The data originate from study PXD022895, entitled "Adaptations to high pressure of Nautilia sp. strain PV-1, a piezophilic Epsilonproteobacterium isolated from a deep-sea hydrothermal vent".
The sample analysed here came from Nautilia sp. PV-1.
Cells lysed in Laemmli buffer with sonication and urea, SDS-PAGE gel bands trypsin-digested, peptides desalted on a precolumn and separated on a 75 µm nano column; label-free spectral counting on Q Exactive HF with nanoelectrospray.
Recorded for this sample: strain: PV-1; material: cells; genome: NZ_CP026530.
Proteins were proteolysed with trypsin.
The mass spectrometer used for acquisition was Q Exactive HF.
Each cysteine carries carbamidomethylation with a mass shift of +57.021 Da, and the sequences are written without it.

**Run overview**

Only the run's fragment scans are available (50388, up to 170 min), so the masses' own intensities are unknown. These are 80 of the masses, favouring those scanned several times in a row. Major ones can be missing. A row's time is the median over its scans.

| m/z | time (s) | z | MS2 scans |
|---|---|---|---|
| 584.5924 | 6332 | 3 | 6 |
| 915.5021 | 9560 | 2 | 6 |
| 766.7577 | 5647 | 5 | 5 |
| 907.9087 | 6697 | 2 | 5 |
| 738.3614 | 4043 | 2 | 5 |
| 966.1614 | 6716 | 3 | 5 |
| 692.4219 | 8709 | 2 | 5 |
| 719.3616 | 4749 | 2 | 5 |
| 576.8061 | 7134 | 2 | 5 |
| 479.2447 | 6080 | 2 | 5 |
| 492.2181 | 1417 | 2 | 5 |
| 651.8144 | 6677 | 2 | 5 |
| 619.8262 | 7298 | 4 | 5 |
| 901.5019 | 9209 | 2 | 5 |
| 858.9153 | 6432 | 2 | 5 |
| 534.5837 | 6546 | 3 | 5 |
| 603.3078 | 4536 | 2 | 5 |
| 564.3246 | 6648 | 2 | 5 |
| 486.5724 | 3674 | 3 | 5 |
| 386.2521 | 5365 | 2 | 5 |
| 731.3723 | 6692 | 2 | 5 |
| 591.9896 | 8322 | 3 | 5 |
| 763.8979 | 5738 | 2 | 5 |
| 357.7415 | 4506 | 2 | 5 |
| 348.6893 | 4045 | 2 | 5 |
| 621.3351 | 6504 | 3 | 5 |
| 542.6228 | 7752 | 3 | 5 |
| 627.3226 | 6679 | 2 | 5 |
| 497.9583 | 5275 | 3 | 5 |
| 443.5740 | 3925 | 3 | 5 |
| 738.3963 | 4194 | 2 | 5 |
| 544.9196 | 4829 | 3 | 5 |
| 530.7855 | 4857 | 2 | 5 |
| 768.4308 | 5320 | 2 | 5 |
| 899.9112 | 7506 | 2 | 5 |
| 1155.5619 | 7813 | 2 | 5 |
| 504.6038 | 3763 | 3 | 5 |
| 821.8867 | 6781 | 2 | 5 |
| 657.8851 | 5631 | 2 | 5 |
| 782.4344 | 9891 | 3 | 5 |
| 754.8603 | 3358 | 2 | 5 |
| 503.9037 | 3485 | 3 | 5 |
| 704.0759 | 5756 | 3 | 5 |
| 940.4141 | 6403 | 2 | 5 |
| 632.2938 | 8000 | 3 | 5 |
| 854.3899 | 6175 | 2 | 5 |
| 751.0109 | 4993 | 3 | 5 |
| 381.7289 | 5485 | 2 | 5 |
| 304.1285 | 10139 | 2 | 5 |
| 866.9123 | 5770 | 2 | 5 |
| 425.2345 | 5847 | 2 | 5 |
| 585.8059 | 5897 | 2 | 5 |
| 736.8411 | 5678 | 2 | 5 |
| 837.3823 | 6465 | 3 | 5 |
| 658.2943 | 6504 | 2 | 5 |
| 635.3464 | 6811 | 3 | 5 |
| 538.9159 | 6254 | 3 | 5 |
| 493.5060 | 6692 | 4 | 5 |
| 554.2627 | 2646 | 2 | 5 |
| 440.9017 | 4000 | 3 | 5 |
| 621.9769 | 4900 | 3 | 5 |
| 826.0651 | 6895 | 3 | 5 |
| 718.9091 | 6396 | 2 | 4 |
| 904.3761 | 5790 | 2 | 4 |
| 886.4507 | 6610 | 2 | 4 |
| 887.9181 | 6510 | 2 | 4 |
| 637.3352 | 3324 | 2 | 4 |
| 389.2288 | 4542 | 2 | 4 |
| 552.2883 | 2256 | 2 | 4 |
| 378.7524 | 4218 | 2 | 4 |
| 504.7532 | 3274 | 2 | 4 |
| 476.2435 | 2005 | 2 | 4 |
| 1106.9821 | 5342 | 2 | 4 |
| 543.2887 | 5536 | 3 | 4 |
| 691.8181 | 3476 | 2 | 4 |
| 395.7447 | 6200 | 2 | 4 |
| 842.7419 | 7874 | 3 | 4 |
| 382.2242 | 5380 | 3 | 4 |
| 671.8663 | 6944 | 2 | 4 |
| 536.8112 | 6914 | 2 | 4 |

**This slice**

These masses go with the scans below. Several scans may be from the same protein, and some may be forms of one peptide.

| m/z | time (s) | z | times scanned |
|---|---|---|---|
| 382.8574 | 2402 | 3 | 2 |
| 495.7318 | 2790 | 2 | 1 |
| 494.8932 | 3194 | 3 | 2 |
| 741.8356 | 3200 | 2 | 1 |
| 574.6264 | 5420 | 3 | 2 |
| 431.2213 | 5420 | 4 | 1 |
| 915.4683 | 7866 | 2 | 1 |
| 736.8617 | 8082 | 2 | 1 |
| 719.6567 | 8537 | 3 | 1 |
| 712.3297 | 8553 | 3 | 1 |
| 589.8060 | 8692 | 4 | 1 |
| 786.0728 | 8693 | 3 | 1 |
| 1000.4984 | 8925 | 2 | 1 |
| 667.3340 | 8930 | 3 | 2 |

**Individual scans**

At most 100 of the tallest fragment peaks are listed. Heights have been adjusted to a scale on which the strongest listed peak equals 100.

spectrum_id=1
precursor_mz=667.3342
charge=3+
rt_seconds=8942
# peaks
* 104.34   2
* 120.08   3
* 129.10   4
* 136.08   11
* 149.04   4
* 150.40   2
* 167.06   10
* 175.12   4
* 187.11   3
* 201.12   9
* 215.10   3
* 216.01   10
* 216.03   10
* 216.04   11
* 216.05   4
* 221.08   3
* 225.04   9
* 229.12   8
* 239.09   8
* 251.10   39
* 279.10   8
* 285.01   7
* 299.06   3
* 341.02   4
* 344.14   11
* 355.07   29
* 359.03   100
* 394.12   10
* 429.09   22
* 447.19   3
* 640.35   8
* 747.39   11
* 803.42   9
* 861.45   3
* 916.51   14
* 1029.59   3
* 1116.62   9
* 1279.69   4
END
Top hit: DYDIDVYSIIEKELER 99%
Source protein: Serine hydroxymethyltransferase (glyA, B9L9J3, Nautilia profundicola)
Peak annotations:
mz,ion
136.08,immonium Y
175.12,y1
251.10,a2
279.10,b2
344.14,int(DID)
394.12,b3
640.35,y10(2+)
747.39,y12(2+)
803.42,y6
861.45,y14(2+)
916.51,y7
1029.59,y8
1116.62,y9
1279.69,y10

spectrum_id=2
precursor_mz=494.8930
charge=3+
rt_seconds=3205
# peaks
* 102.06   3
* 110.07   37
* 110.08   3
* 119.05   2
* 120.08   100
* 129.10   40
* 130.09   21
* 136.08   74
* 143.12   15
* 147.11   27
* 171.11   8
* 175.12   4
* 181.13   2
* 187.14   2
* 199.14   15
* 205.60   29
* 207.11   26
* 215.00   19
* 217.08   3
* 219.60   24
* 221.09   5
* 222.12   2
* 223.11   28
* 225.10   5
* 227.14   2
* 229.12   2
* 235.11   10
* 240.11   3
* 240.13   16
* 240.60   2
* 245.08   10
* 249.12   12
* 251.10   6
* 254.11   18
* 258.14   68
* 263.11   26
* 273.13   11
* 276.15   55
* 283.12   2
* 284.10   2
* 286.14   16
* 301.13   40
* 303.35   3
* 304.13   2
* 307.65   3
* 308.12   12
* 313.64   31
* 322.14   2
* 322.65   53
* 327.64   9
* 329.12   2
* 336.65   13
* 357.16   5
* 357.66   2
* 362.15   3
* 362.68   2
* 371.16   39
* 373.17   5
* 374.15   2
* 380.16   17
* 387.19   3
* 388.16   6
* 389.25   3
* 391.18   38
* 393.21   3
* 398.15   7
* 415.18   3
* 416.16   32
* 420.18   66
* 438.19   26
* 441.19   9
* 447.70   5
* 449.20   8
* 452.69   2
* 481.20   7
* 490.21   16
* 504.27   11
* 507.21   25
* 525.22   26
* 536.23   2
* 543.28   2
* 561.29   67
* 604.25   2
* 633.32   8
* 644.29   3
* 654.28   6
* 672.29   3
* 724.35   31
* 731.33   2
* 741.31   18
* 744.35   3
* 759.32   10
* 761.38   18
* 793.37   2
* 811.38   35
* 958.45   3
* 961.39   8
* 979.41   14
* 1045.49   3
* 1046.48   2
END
Top hit: HYHSFSYGIDEK 99%
Source protein: Serine hydroxymethyltransferase (glyA, B9L9J3, Nautilia profundicola)
Peak annotations:
mz,ion
102.06,immonium E
110.07,immonium H
120.08,immonium F
129.10,y1-H2O
130.09,y1-NH3
136.08,immonium Y
143.12,int(GI-CO)
147.11,y1
171.11,int(GI)
207.11,int(SF-CO)
217.08,int(DE-CO)
219.60,b3(2+)
221.09,int(YG)
223.11,int(SY-CO)
225.10,int(HS)
229.12,int(ID)
235.11,int(SF)
245.08,int(DE)
251.10,int(SY)
254.11,b4-H2O(2+)
258.14,y2-H2O
263.11,b4(2+)
273.13,a2
276.15,y2
283.12,b2-H2O
286.14,int(GID)
301.13,b2
304.13,int(SFS-H2O)
308.12,int(SYG)
322.14,int(SFS)
327.64,b5-H2O(2+)
336.65,b5(2+)
362.68,y6(2+)
371.16,b6-H2O(2+)
373.17,y3-H2O
374.15,y3-NH3
380.16,b6(2+)
388.16,int(YHS)
391.18,y3
415.18,int(GIDE)
420.18,b3-H2O
438.19,b3
449.20,y11(3+)
452.69,b7-H2O(2+)
481.20,b8-H2O(2+)
490.21,b8(2+)
504.27,y4
507.21,b4-H2O
525.22,b4
543.28,y5-H2O
561.29,y5
644.29,a5
654.28,b5-H2O
672.29,b5
724.35,y6
731.33,a6
741.31,b6-H2O
759.32,b6
793.37,y7-H2O
811.38,y7
958.45,y8
961.39,b8-H2O
979.41,b8
1045.49,y9

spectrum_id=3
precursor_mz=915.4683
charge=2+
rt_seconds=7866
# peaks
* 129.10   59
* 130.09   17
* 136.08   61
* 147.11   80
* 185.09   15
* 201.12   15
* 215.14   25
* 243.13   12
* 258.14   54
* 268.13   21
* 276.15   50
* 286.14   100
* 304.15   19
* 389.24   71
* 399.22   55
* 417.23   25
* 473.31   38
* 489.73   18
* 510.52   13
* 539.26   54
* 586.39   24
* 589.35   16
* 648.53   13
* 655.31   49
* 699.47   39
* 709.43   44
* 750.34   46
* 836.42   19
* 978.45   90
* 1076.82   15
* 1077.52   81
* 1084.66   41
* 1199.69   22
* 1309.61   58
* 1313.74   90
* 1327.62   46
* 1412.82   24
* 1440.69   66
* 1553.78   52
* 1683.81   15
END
Top hit: SLRDYDIDVYSIIEK via the M+1 peak 99%
Source protein: Serine hydroxymethyltransferase (glyA, B9L9J3, Nautilia profundicola)
Peak annotations:
mz,ion
129.10,y1-H2O
130.09,y1-NH3
136.08,immonium Y
147.11,y1
201.12,b2
215.14,int(IE-CO)
243.13,int(IE)
258.14,y2-H2O
276.15,y2
389.24,y3
489.73,b8(2+)
539.26,b9(2+)
589.35,y5
655.31,b11-H2O(2+)
750.34,b6
978.45,b8
1077.52,b9
1309.61,b11-H2O
1327.62,b11
1440.69,b12
1553.78,b13

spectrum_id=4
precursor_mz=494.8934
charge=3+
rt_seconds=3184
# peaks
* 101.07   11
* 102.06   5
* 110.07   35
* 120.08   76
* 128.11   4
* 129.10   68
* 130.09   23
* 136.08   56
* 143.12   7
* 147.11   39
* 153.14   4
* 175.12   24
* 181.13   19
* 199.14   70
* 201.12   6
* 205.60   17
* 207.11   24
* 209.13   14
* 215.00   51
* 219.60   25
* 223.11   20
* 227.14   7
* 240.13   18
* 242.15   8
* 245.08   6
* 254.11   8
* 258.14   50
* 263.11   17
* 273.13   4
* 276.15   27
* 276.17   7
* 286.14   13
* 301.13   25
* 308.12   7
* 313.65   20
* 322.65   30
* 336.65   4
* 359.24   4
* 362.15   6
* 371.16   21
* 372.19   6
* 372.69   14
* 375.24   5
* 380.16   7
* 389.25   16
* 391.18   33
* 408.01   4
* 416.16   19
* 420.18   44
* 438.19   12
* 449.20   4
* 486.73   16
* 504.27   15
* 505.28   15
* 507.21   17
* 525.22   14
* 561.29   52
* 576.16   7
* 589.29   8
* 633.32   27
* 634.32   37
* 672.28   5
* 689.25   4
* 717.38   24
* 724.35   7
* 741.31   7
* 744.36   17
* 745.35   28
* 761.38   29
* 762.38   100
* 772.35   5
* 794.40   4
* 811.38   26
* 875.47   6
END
Same precursor as scan 2 and at about the same time. Shared peaks include scan 2's b6(2+), y1, y2, y3, y5, y6, y7 and y11(3+).
Top hit: HYHSFSYGIDEK 99%
Source protein: Serine hydroxymethyltransferase (glyA, B9L9J3, Nautilia profundicola)
Peak annotations:
mz,ion
102.06,immonium E
110.07,immonium H
120.08,immonium F
129.10,y1-H2O
130.09,y1-NH3
136.08,immonium Y
147.11,y1
219.60,b3(2+)
245.08,int(DE)
254.11,b4-H2O(2+)
258.14,y2-H2O
263.11,b4(2+)
273.13,a2
276.15,y2
286.14,int(GID)
301.13,b2
308.12,int(SYG)
336.65,b5(2+)
371.16,b6-H2O(2+)
380.16,b6(2+)
391.18,y3
420.18,b3-H2O
438.19,b3
449.20,y11(3+)
507.21,b4-H2O
525.22,b4
561.29,y5
672.28,b5
724.35,y6
741.31,b6-H2O
811.38,y7

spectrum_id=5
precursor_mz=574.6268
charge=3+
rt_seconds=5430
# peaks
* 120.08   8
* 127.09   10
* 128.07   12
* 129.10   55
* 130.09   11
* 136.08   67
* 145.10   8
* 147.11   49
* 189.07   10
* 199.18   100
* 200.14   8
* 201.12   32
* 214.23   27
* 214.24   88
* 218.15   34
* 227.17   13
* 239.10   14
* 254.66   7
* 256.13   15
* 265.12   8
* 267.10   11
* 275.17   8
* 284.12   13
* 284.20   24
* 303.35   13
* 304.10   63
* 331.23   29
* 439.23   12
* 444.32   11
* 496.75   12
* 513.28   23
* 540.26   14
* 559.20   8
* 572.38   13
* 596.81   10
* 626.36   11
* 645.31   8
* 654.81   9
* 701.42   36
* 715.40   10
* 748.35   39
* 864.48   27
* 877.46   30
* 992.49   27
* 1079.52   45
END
Top hit: LLGMDLSN(deam)GGHLTHGAK 99%
Source protein: Serine hydroxymethyltransferase (glyA, B9L9J3, Nautilia profundicola)
Peak annotations:
mz,ion
129.10,y1-H2O
130.09,y1-NH3
147.11,y1
189.07,int(GM)
199.18,a2
200.14,y2-H2O
201.12,y2-NH3
218.15,y2
227.17,b2
275.17,y3
284.20,b3
304.10,int(GMD)
439.23,y9(2+)
496.75,y10(2+)
513.28,y5
540.26,y11(2+)
596.81,y12(2+)
626.36,y6
645.31,y13-H2O(2+)
748.35,y15(2+)
877.46,y9
992.49,y10
1079.52,y11

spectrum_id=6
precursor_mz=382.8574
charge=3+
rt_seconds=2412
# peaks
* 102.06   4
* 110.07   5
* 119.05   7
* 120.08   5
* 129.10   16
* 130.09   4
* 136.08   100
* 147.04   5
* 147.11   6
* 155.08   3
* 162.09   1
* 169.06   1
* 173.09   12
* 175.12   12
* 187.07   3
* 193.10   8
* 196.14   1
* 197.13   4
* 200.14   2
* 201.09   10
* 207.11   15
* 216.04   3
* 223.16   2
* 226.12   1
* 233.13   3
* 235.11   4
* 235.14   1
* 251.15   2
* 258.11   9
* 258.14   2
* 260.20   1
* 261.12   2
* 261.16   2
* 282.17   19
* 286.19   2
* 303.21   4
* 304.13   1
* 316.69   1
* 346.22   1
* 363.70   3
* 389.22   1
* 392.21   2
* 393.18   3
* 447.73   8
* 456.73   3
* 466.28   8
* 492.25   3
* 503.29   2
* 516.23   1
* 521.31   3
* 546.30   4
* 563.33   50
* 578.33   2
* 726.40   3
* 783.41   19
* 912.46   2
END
Top hit: YAEGYPYKR 99%
Source protein: Serine hydroxymethyltransferase (glyA, B9L9J3, Nautilia profundicola)
Peak annotations:
mz,ion
102.06,immonium E
136.08,immonium Y
169.06,int(EG-H2O)
173.09,int(AE-CO)
175.12,y1
187.07,int(EG)
201.09,int(AE)
207.11,a2
233.13,int(YP-CO)
235.11,b2
258.11,int(AEG)
261.12,int(YP)
282.17,y4(2+)
286.19,y2-NH3
303.21,y2
363.70,y5(2+)
389.22,int(PYK)
392.21,y6(2+)
447.73,y7-H2O(2+)
456.73,y7(2+)
466.28,y3
492.25,y8(2+)
546.30,y4-NH3
563.33,y4
726.40,y5
783.41,y6
912.46,y7

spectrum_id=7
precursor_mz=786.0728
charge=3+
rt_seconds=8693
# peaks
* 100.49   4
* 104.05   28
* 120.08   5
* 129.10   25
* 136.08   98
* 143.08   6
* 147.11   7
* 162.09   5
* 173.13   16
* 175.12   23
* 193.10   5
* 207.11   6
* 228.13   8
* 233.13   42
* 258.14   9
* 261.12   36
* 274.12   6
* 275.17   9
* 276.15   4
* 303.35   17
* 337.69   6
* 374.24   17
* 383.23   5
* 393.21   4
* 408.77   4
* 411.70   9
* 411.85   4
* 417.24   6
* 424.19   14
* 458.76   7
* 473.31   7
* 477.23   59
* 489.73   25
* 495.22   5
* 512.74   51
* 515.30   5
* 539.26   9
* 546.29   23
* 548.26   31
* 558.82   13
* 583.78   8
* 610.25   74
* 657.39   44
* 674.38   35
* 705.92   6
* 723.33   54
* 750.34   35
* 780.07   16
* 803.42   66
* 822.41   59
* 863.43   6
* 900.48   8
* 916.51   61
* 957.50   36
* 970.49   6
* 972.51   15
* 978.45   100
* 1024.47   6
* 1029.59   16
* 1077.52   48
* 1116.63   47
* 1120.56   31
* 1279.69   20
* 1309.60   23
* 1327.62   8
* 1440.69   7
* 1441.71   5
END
Against scan 1, this peptide measures about 356.22 Da heavier. The peaks in common include scan 1's y1, y6, y7, y8, y9 and y10. Moved by the same mass: scan 1's b3 to 750.34 (b6 here).
Top hit: SLRDYDIDVYSIIEKELER 99%
Source protein: Serine hydroxymethyltransferase (glyA, B9L9J3, Nautilia profundicola)
Peak annotations:
mz,ion
136.08,immonium Y
173.13,a2
175.12,y1
258.14,int(EK)
337.69,y5(2+)
393.21,y6-H2O(2+)
417.24,y3
458.76,y7(2+)
489.73,b8(2+)
515.30,y8(2+)
539.26,b9(2+)
546.29,y4
558.82,y9(2+)
674.38,y5
750.34,b6
780.07,precursor-H2O(3+)
803.42,y6
863.43,b7
916.51,y7
970.49,b16(2+)
978.45,b8
1029.59,y8
1077.52,b9
1116.63,y9
1279.69,y10
1309.60,b11-H2O
1327.62,b11
1440.69,b12

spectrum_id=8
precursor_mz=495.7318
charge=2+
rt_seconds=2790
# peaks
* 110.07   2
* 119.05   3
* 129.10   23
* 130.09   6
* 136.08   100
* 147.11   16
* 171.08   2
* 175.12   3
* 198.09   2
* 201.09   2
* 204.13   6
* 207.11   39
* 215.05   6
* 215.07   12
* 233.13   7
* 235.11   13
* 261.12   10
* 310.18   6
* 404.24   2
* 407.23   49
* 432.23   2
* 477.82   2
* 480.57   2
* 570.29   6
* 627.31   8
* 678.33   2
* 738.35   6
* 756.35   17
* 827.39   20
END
Against scan 6, the neutral mass is about 156.10 Da lighter. The peaks in common include scan 6's b2. Shifted by that mass: scan 6's y2 to 147.11 (y1 here), y3 to 310.18 (y2 here), y4 to 407.23 (y3 here), y5 to 570.29 (y4 here), y6 to 627.31 (y5 here).
Top hit: YAEGYPYK 99%
Source protein: Serine hydroxymethyltransferase (glyA, B9L9J3, Nautilia profundicola)
Peak annotations:
mz,ion
129.10,y1-H2O
130.09,y1-NH3
136.08,immonium Y
147.11,y1
201.09,int(AE)
207.11,a2
233.13,int(YP-CO)
235.11,b2
261.12,int(YP)
310.18,y2
407.23,y3
570.29,y4
627.31,y5
738.35,y6-H2O
756.35,y6
827.39,y7

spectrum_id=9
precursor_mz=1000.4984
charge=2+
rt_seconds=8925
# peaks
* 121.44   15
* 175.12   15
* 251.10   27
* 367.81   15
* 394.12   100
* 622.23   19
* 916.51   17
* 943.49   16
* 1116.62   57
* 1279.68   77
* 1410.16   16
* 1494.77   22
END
Same neutral mass as scan 1, at another charge and at about the same time. Recurring here: that scan's b3, y1, y7, y9 and y10.
Top hit: DYDIDVYSIIEKELER 90%
Source protein: Serine hydroxymethyltransferase (glyA, B9L9J3, Nautilia profundicola)
Peak annotations:
mz,ion
175.12,y1
251.10,a2
394.12,b3
622.23,b5
916.51,y7
1116.62,y9
1279.68,y10

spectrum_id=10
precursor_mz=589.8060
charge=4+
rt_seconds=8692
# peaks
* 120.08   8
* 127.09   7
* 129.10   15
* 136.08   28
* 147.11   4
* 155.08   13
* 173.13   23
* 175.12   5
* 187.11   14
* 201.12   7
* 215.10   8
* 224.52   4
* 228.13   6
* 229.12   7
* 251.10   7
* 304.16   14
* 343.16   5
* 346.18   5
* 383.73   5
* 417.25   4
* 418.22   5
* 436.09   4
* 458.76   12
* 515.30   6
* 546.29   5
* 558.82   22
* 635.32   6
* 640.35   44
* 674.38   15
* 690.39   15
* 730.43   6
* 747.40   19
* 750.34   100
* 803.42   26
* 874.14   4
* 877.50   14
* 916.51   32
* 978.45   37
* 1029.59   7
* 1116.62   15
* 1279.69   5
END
The same neutral mass as scan 7, in a different charge state and at about the same time. Recurring here: scan 7's y6, y7, y7(2+), y8, y8(2+), y9, y9(2+) and y10.
Top hit: SLRDYDIDVYSIIEKELER 99%
Source protein: Serine hydroxymethyltransferase (glyA, B9L9J3, Nautilia profundicola)
Peak annotations:
mz,ion
136.08,immonium Y
173.13,a2
175.12,y1
187.11,int(DV-CO)
201.12,b2
215.10,int(DV)
229.12,int(DI)
251.10,int(YS)
304.16,y2
417.25,y3
458.76,y7(2+)
515.30,y8(2+)
546.29,y4
558.82,y9(2+)
635.32,b5
640.35,y10(2+)
674.38,y5
747.40,y12(2+)
750.34,b6
803.42,y6
916.51,y7
978.45,b8
1029.59,y8
1116.62,y9
1279.69,y10

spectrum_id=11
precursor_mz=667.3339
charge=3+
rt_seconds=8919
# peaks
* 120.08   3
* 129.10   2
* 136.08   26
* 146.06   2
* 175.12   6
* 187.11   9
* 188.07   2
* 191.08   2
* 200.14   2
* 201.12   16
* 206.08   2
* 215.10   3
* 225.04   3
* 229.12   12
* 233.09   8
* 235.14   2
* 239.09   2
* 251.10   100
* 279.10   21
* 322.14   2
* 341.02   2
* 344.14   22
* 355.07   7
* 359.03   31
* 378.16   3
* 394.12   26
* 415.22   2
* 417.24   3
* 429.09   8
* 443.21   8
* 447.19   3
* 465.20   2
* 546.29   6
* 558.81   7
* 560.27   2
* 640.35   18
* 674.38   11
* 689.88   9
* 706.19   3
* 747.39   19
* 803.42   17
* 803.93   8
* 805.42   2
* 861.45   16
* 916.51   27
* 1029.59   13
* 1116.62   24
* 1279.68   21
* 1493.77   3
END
Same precursor as scan 1 and at about the same time. Recurring here: scan 1's y6, y7, y8, y9, y10, y10(2+), y12(2+) and y14(2+).
Top hit: DYDIDVYSIIEKELER 99%
Source protein: Serine hydroxymethyltransferase (glyA, B9L9J3, Nautilia profundicola)
Peak annotations:
mz,ion
136.08,immonium Y
175.12,y1
187.11,int(DV-CO)
201.12,int(SI)
215.10,int(DV)
229.12,int(DI)
251.10,a2
279.10,b2
344.14,int(DID)
378.16,int(DVY)
394.12,b3
417.24,y3
443.21,int(DIDV)
465.20,int(DVYS)
546.29,y4
558.81,y9(2+)
640.35,y10(2+)
674.38,y5
689.88,y11(2+)
747.39,y12(2+)
803.42,y6
803.93,y13(2+)
861.45,y14(2+)
916.51,y7
1029.59,y8
1116.62,y9
1279.68,y10
1493.77,y12

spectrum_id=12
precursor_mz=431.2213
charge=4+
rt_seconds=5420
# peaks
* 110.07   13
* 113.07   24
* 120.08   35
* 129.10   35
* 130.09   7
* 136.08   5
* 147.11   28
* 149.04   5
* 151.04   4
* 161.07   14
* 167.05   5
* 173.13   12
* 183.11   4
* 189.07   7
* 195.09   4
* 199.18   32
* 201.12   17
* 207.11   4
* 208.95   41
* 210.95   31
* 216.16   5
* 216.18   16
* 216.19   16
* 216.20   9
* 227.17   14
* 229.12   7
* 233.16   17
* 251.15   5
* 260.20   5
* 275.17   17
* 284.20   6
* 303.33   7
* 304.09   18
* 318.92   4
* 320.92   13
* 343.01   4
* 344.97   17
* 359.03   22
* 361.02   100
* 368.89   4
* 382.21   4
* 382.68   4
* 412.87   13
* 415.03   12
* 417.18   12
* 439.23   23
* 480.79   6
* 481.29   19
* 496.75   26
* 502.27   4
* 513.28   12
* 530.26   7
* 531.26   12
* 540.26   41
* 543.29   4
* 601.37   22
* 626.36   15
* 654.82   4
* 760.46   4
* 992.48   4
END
The same neutral mass as scan 5, in a different charge state and at about the same time. The peaks in common include scan 5's y1, y3, y5, y6, y9(2+), y10, y10(2+) and y11(2+).
Top hit: LLGMDLSN(deam)GGHLTHGAK 90%
Source protein: Serine hydroxymethyltransferase (glyA, B9L9J3, Nautilia profundicola)
Peak annotations:
mz,ion
110.07,immonium H
129.10,y1-H2O
130.09,y1-NH3
147.11,y1
199.18,a2
201.12,y2-NH3
227.17,b2
275.17,y3
284.20,b3
304.09,int(GMD)
382.21,y7(2+)
417.18,int(LGMD)
439.23,y9(2+)
496.75,y10(2+)
502.27,a5
513.28,y5
530.26,b5
531.26,y11-H2O(2+)
540.26,y11(2+)
626.36,y6
992.48,y10

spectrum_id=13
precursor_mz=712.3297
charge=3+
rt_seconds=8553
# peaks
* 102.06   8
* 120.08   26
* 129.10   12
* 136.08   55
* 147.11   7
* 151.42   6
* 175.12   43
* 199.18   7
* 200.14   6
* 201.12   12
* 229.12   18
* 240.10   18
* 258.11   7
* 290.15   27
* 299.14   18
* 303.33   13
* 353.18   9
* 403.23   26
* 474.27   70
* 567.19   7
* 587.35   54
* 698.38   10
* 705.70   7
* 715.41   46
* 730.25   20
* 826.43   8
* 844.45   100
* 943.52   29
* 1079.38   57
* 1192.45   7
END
Top hit: YYGGCEYADLVEQLAIDR 99%
Source protein: Serine hydroxymethyltransferase (glyA, B9L9J3, Nautilia profundicola)
Peak annotations:
mz,ion
102.06,immonium E
136.08,immonium Y
175.12,y1
201.12,int(DL-CO)
229.12,int(DL)
240.10,int(EQ-H2O)
258.11,int(EQ)
290.15,y2
299.14,a2
403.23,y3
474.27,y4
587.35,y5
698.38,y6-NH3
715.41,y6
730.25,b6
826.43,y7-H2O
844.45,y7
943.52,y8
1079.38,b9
1192.45,b10

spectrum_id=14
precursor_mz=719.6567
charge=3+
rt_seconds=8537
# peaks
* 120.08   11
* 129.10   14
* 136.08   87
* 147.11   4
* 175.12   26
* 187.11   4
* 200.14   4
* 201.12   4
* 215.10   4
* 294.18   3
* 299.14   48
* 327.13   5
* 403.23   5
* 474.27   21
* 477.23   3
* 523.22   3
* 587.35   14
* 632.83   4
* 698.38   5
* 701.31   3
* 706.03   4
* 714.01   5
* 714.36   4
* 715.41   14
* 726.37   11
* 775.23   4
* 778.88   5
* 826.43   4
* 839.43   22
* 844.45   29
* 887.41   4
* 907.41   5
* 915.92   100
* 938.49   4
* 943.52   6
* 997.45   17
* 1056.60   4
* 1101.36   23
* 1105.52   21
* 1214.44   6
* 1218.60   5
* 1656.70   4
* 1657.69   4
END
Compared with scan 13, the neutral mass is about 21.98 Da heavier. The peaks in common include scan 13's y1, y3, y4, y5, y6, y7 and y8. Shifted by that mass: scan 13's b9 to 1101.36, b10 to 1214.44.
Top hit: YYGGCEYADLVEQLAIDR plus a sodium ion in place of a proton (+21.982 Da), site not determined 90%
Source protein: Serine hydroxymethyltransferase (glyA, B9L9J3, Nautilia profundicola)
Peak annotations:
mz,ion
136.08,immonium Y
175.12,y1
294.18,y5(2+)
299.14,a2
327.13,b2
403.23,y3
474.27,y4
587.35,y5
632.83,y11(2+)
698.38,y6-NH3
714.36,y12(2+)
715.41,y6
778.88,y13(2+)
826.43,y7-H2O
844.45,y7
887.41,y15(2+)
907.41,y16-NH3(2+)
915.92,y16(2+)
943.52,y8
997.45,y17(2+)
1056.60,y9
1101.36,b9
1214.44,b10

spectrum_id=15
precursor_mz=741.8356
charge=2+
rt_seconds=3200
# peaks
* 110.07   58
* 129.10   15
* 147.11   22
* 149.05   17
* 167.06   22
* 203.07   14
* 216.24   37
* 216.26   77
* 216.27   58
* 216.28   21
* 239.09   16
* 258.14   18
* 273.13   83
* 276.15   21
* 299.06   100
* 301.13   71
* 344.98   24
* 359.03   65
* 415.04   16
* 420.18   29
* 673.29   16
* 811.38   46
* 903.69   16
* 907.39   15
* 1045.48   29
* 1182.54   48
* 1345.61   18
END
The same neutral mass as scan 2, in a different charge state and at about the same time. Recurring here: scan 2's b2, y1, y2, y7 and y9.
Top hit: HYHSFSYGIDEK 99%
Source protein: Serine hydroxymethyltransferase (glyA, B9L9J3, Nautilia profundicola)
Peak annotations:
mz,ion
110.07,immonium H
129.10,y1-H2O
147.11,y1
258.14,y2-H2O
273.13,a2
276.15,y2
301.13,b2
420.18,b3-H2O
811.38,y7
1045.48,y9
1182.54,y10
1345.61,y11

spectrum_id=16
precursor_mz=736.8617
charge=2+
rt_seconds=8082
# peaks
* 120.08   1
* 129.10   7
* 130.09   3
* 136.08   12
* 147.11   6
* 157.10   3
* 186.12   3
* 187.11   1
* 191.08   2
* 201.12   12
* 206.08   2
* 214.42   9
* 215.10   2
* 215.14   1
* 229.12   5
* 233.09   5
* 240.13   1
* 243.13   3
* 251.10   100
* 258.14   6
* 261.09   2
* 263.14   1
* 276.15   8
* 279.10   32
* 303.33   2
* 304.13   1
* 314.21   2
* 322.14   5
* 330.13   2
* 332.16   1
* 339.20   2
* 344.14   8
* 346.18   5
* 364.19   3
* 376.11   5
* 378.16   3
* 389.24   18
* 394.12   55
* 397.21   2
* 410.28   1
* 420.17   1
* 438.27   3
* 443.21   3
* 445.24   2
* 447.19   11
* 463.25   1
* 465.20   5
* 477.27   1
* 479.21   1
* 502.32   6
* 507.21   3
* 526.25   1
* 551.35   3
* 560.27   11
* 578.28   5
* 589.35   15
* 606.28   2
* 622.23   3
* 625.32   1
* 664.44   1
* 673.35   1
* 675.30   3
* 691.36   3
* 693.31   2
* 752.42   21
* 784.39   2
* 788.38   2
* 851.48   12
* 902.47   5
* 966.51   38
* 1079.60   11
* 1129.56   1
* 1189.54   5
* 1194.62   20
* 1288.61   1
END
Against scan 11, this peptide measures about 527.27 Da lighter. Shared peaks include that scan's b2 and b3. Shifted by that mass: scan 11's y5 to 147.11 (y1 here), y6 to 276.15 (y2 here), y7 to 389.24 (y3 here), y8 to 502.32 (y4 here), y9 to 589.35 (y5 here).
Top hit: DYDIDVYSIIEK 99%
Source protein: Serine hydroxymethyltransferase (glyA, B9L9J3, Nautilia profundicola)
Peak annotations:
mz,ion
129.10,y1-H2O
130.09,y1-NH3
136.08,immonium Y
147.11,y1
187.11,int(DV-CO)
201.12,int(SI)
215.10,int(DV)
215.14,int(IE-CO)
229.12,int(DI)
243.13,int(IE)
251.10,a2
258.14,y2-H2O
261.09,b2-H2O
263.14,int(VY)
276.15,y2
279.10,b2
314.21,int(SII)
344.14,int(DID)
346.18,int(YSI-H2O)
364.19,int(YSI)
376.11,b3-H2O
378.16,int(DVY)
389.24,y3
394.12,b3
443.21,int(DIDV)
463.25,int(VYSI)
465.20,int(DVYS)
477.27,int(YSII)
479.21,a4
502.32,y4
507.21,b4
589.35,y5
622.23,b5
752.42,y6
851.48,y7
966.51,y8
1079.60,y9
1194.62,y10

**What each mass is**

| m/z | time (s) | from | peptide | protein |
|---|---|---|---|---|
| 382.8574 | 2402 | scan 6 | YAEGYPYKR | glyA |
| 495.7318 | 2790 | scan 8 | YAEGYPYK | glyA |
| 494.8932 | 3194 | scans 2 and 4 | HYHSFSYGIDEK | glyA |
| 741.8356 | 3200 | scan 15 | HYHSFSYGIDEK | glyA |
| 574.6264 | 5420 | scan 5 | LLGMDLSN(deam)GGHLTHGAK | glyA |
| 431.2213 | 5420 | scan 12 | LLGMDLSN(deam)GGHLTHGAK | glyA |
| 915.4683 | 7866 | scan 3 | SLRDYDIDVYSIIEK via the M+1 peak | glyA |
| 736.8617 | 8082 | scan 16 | DYDIDVYSIIEK | glyA |
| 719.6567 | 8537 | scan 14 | YYGGCEYADLVEQLAIDR plus a sodium ion in place of a proton (+21.982 Da), site not determined | glyA |
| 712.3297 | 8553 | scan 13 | YYGGCEYADLVEQLAIDR | glyA |
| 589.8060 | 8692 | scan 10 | SLRDYDIDVYSIIEKELER | glyA |
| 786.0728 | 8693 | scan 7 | SLRDYDIDVYSIIEKELER | glyA |
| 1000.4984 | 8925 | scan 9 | DYDIDVYSIIEKELER | glyA |
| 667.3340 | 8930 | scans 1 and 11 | DYDIDVYSIIEKELER | glyA |

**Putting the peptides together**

- Scans 1, 2, 3, 4, 5, 6, 7, 8, 9, 10, 11, 12, 13, 14, 15 and 16: 9 peptides of Serine hydroxymethyltransferase (glyA, B9L9J3, Nautilia profundicola). These scans cover residues 2-20, 50-76, 111-127 and 134-145 of its 415 residues.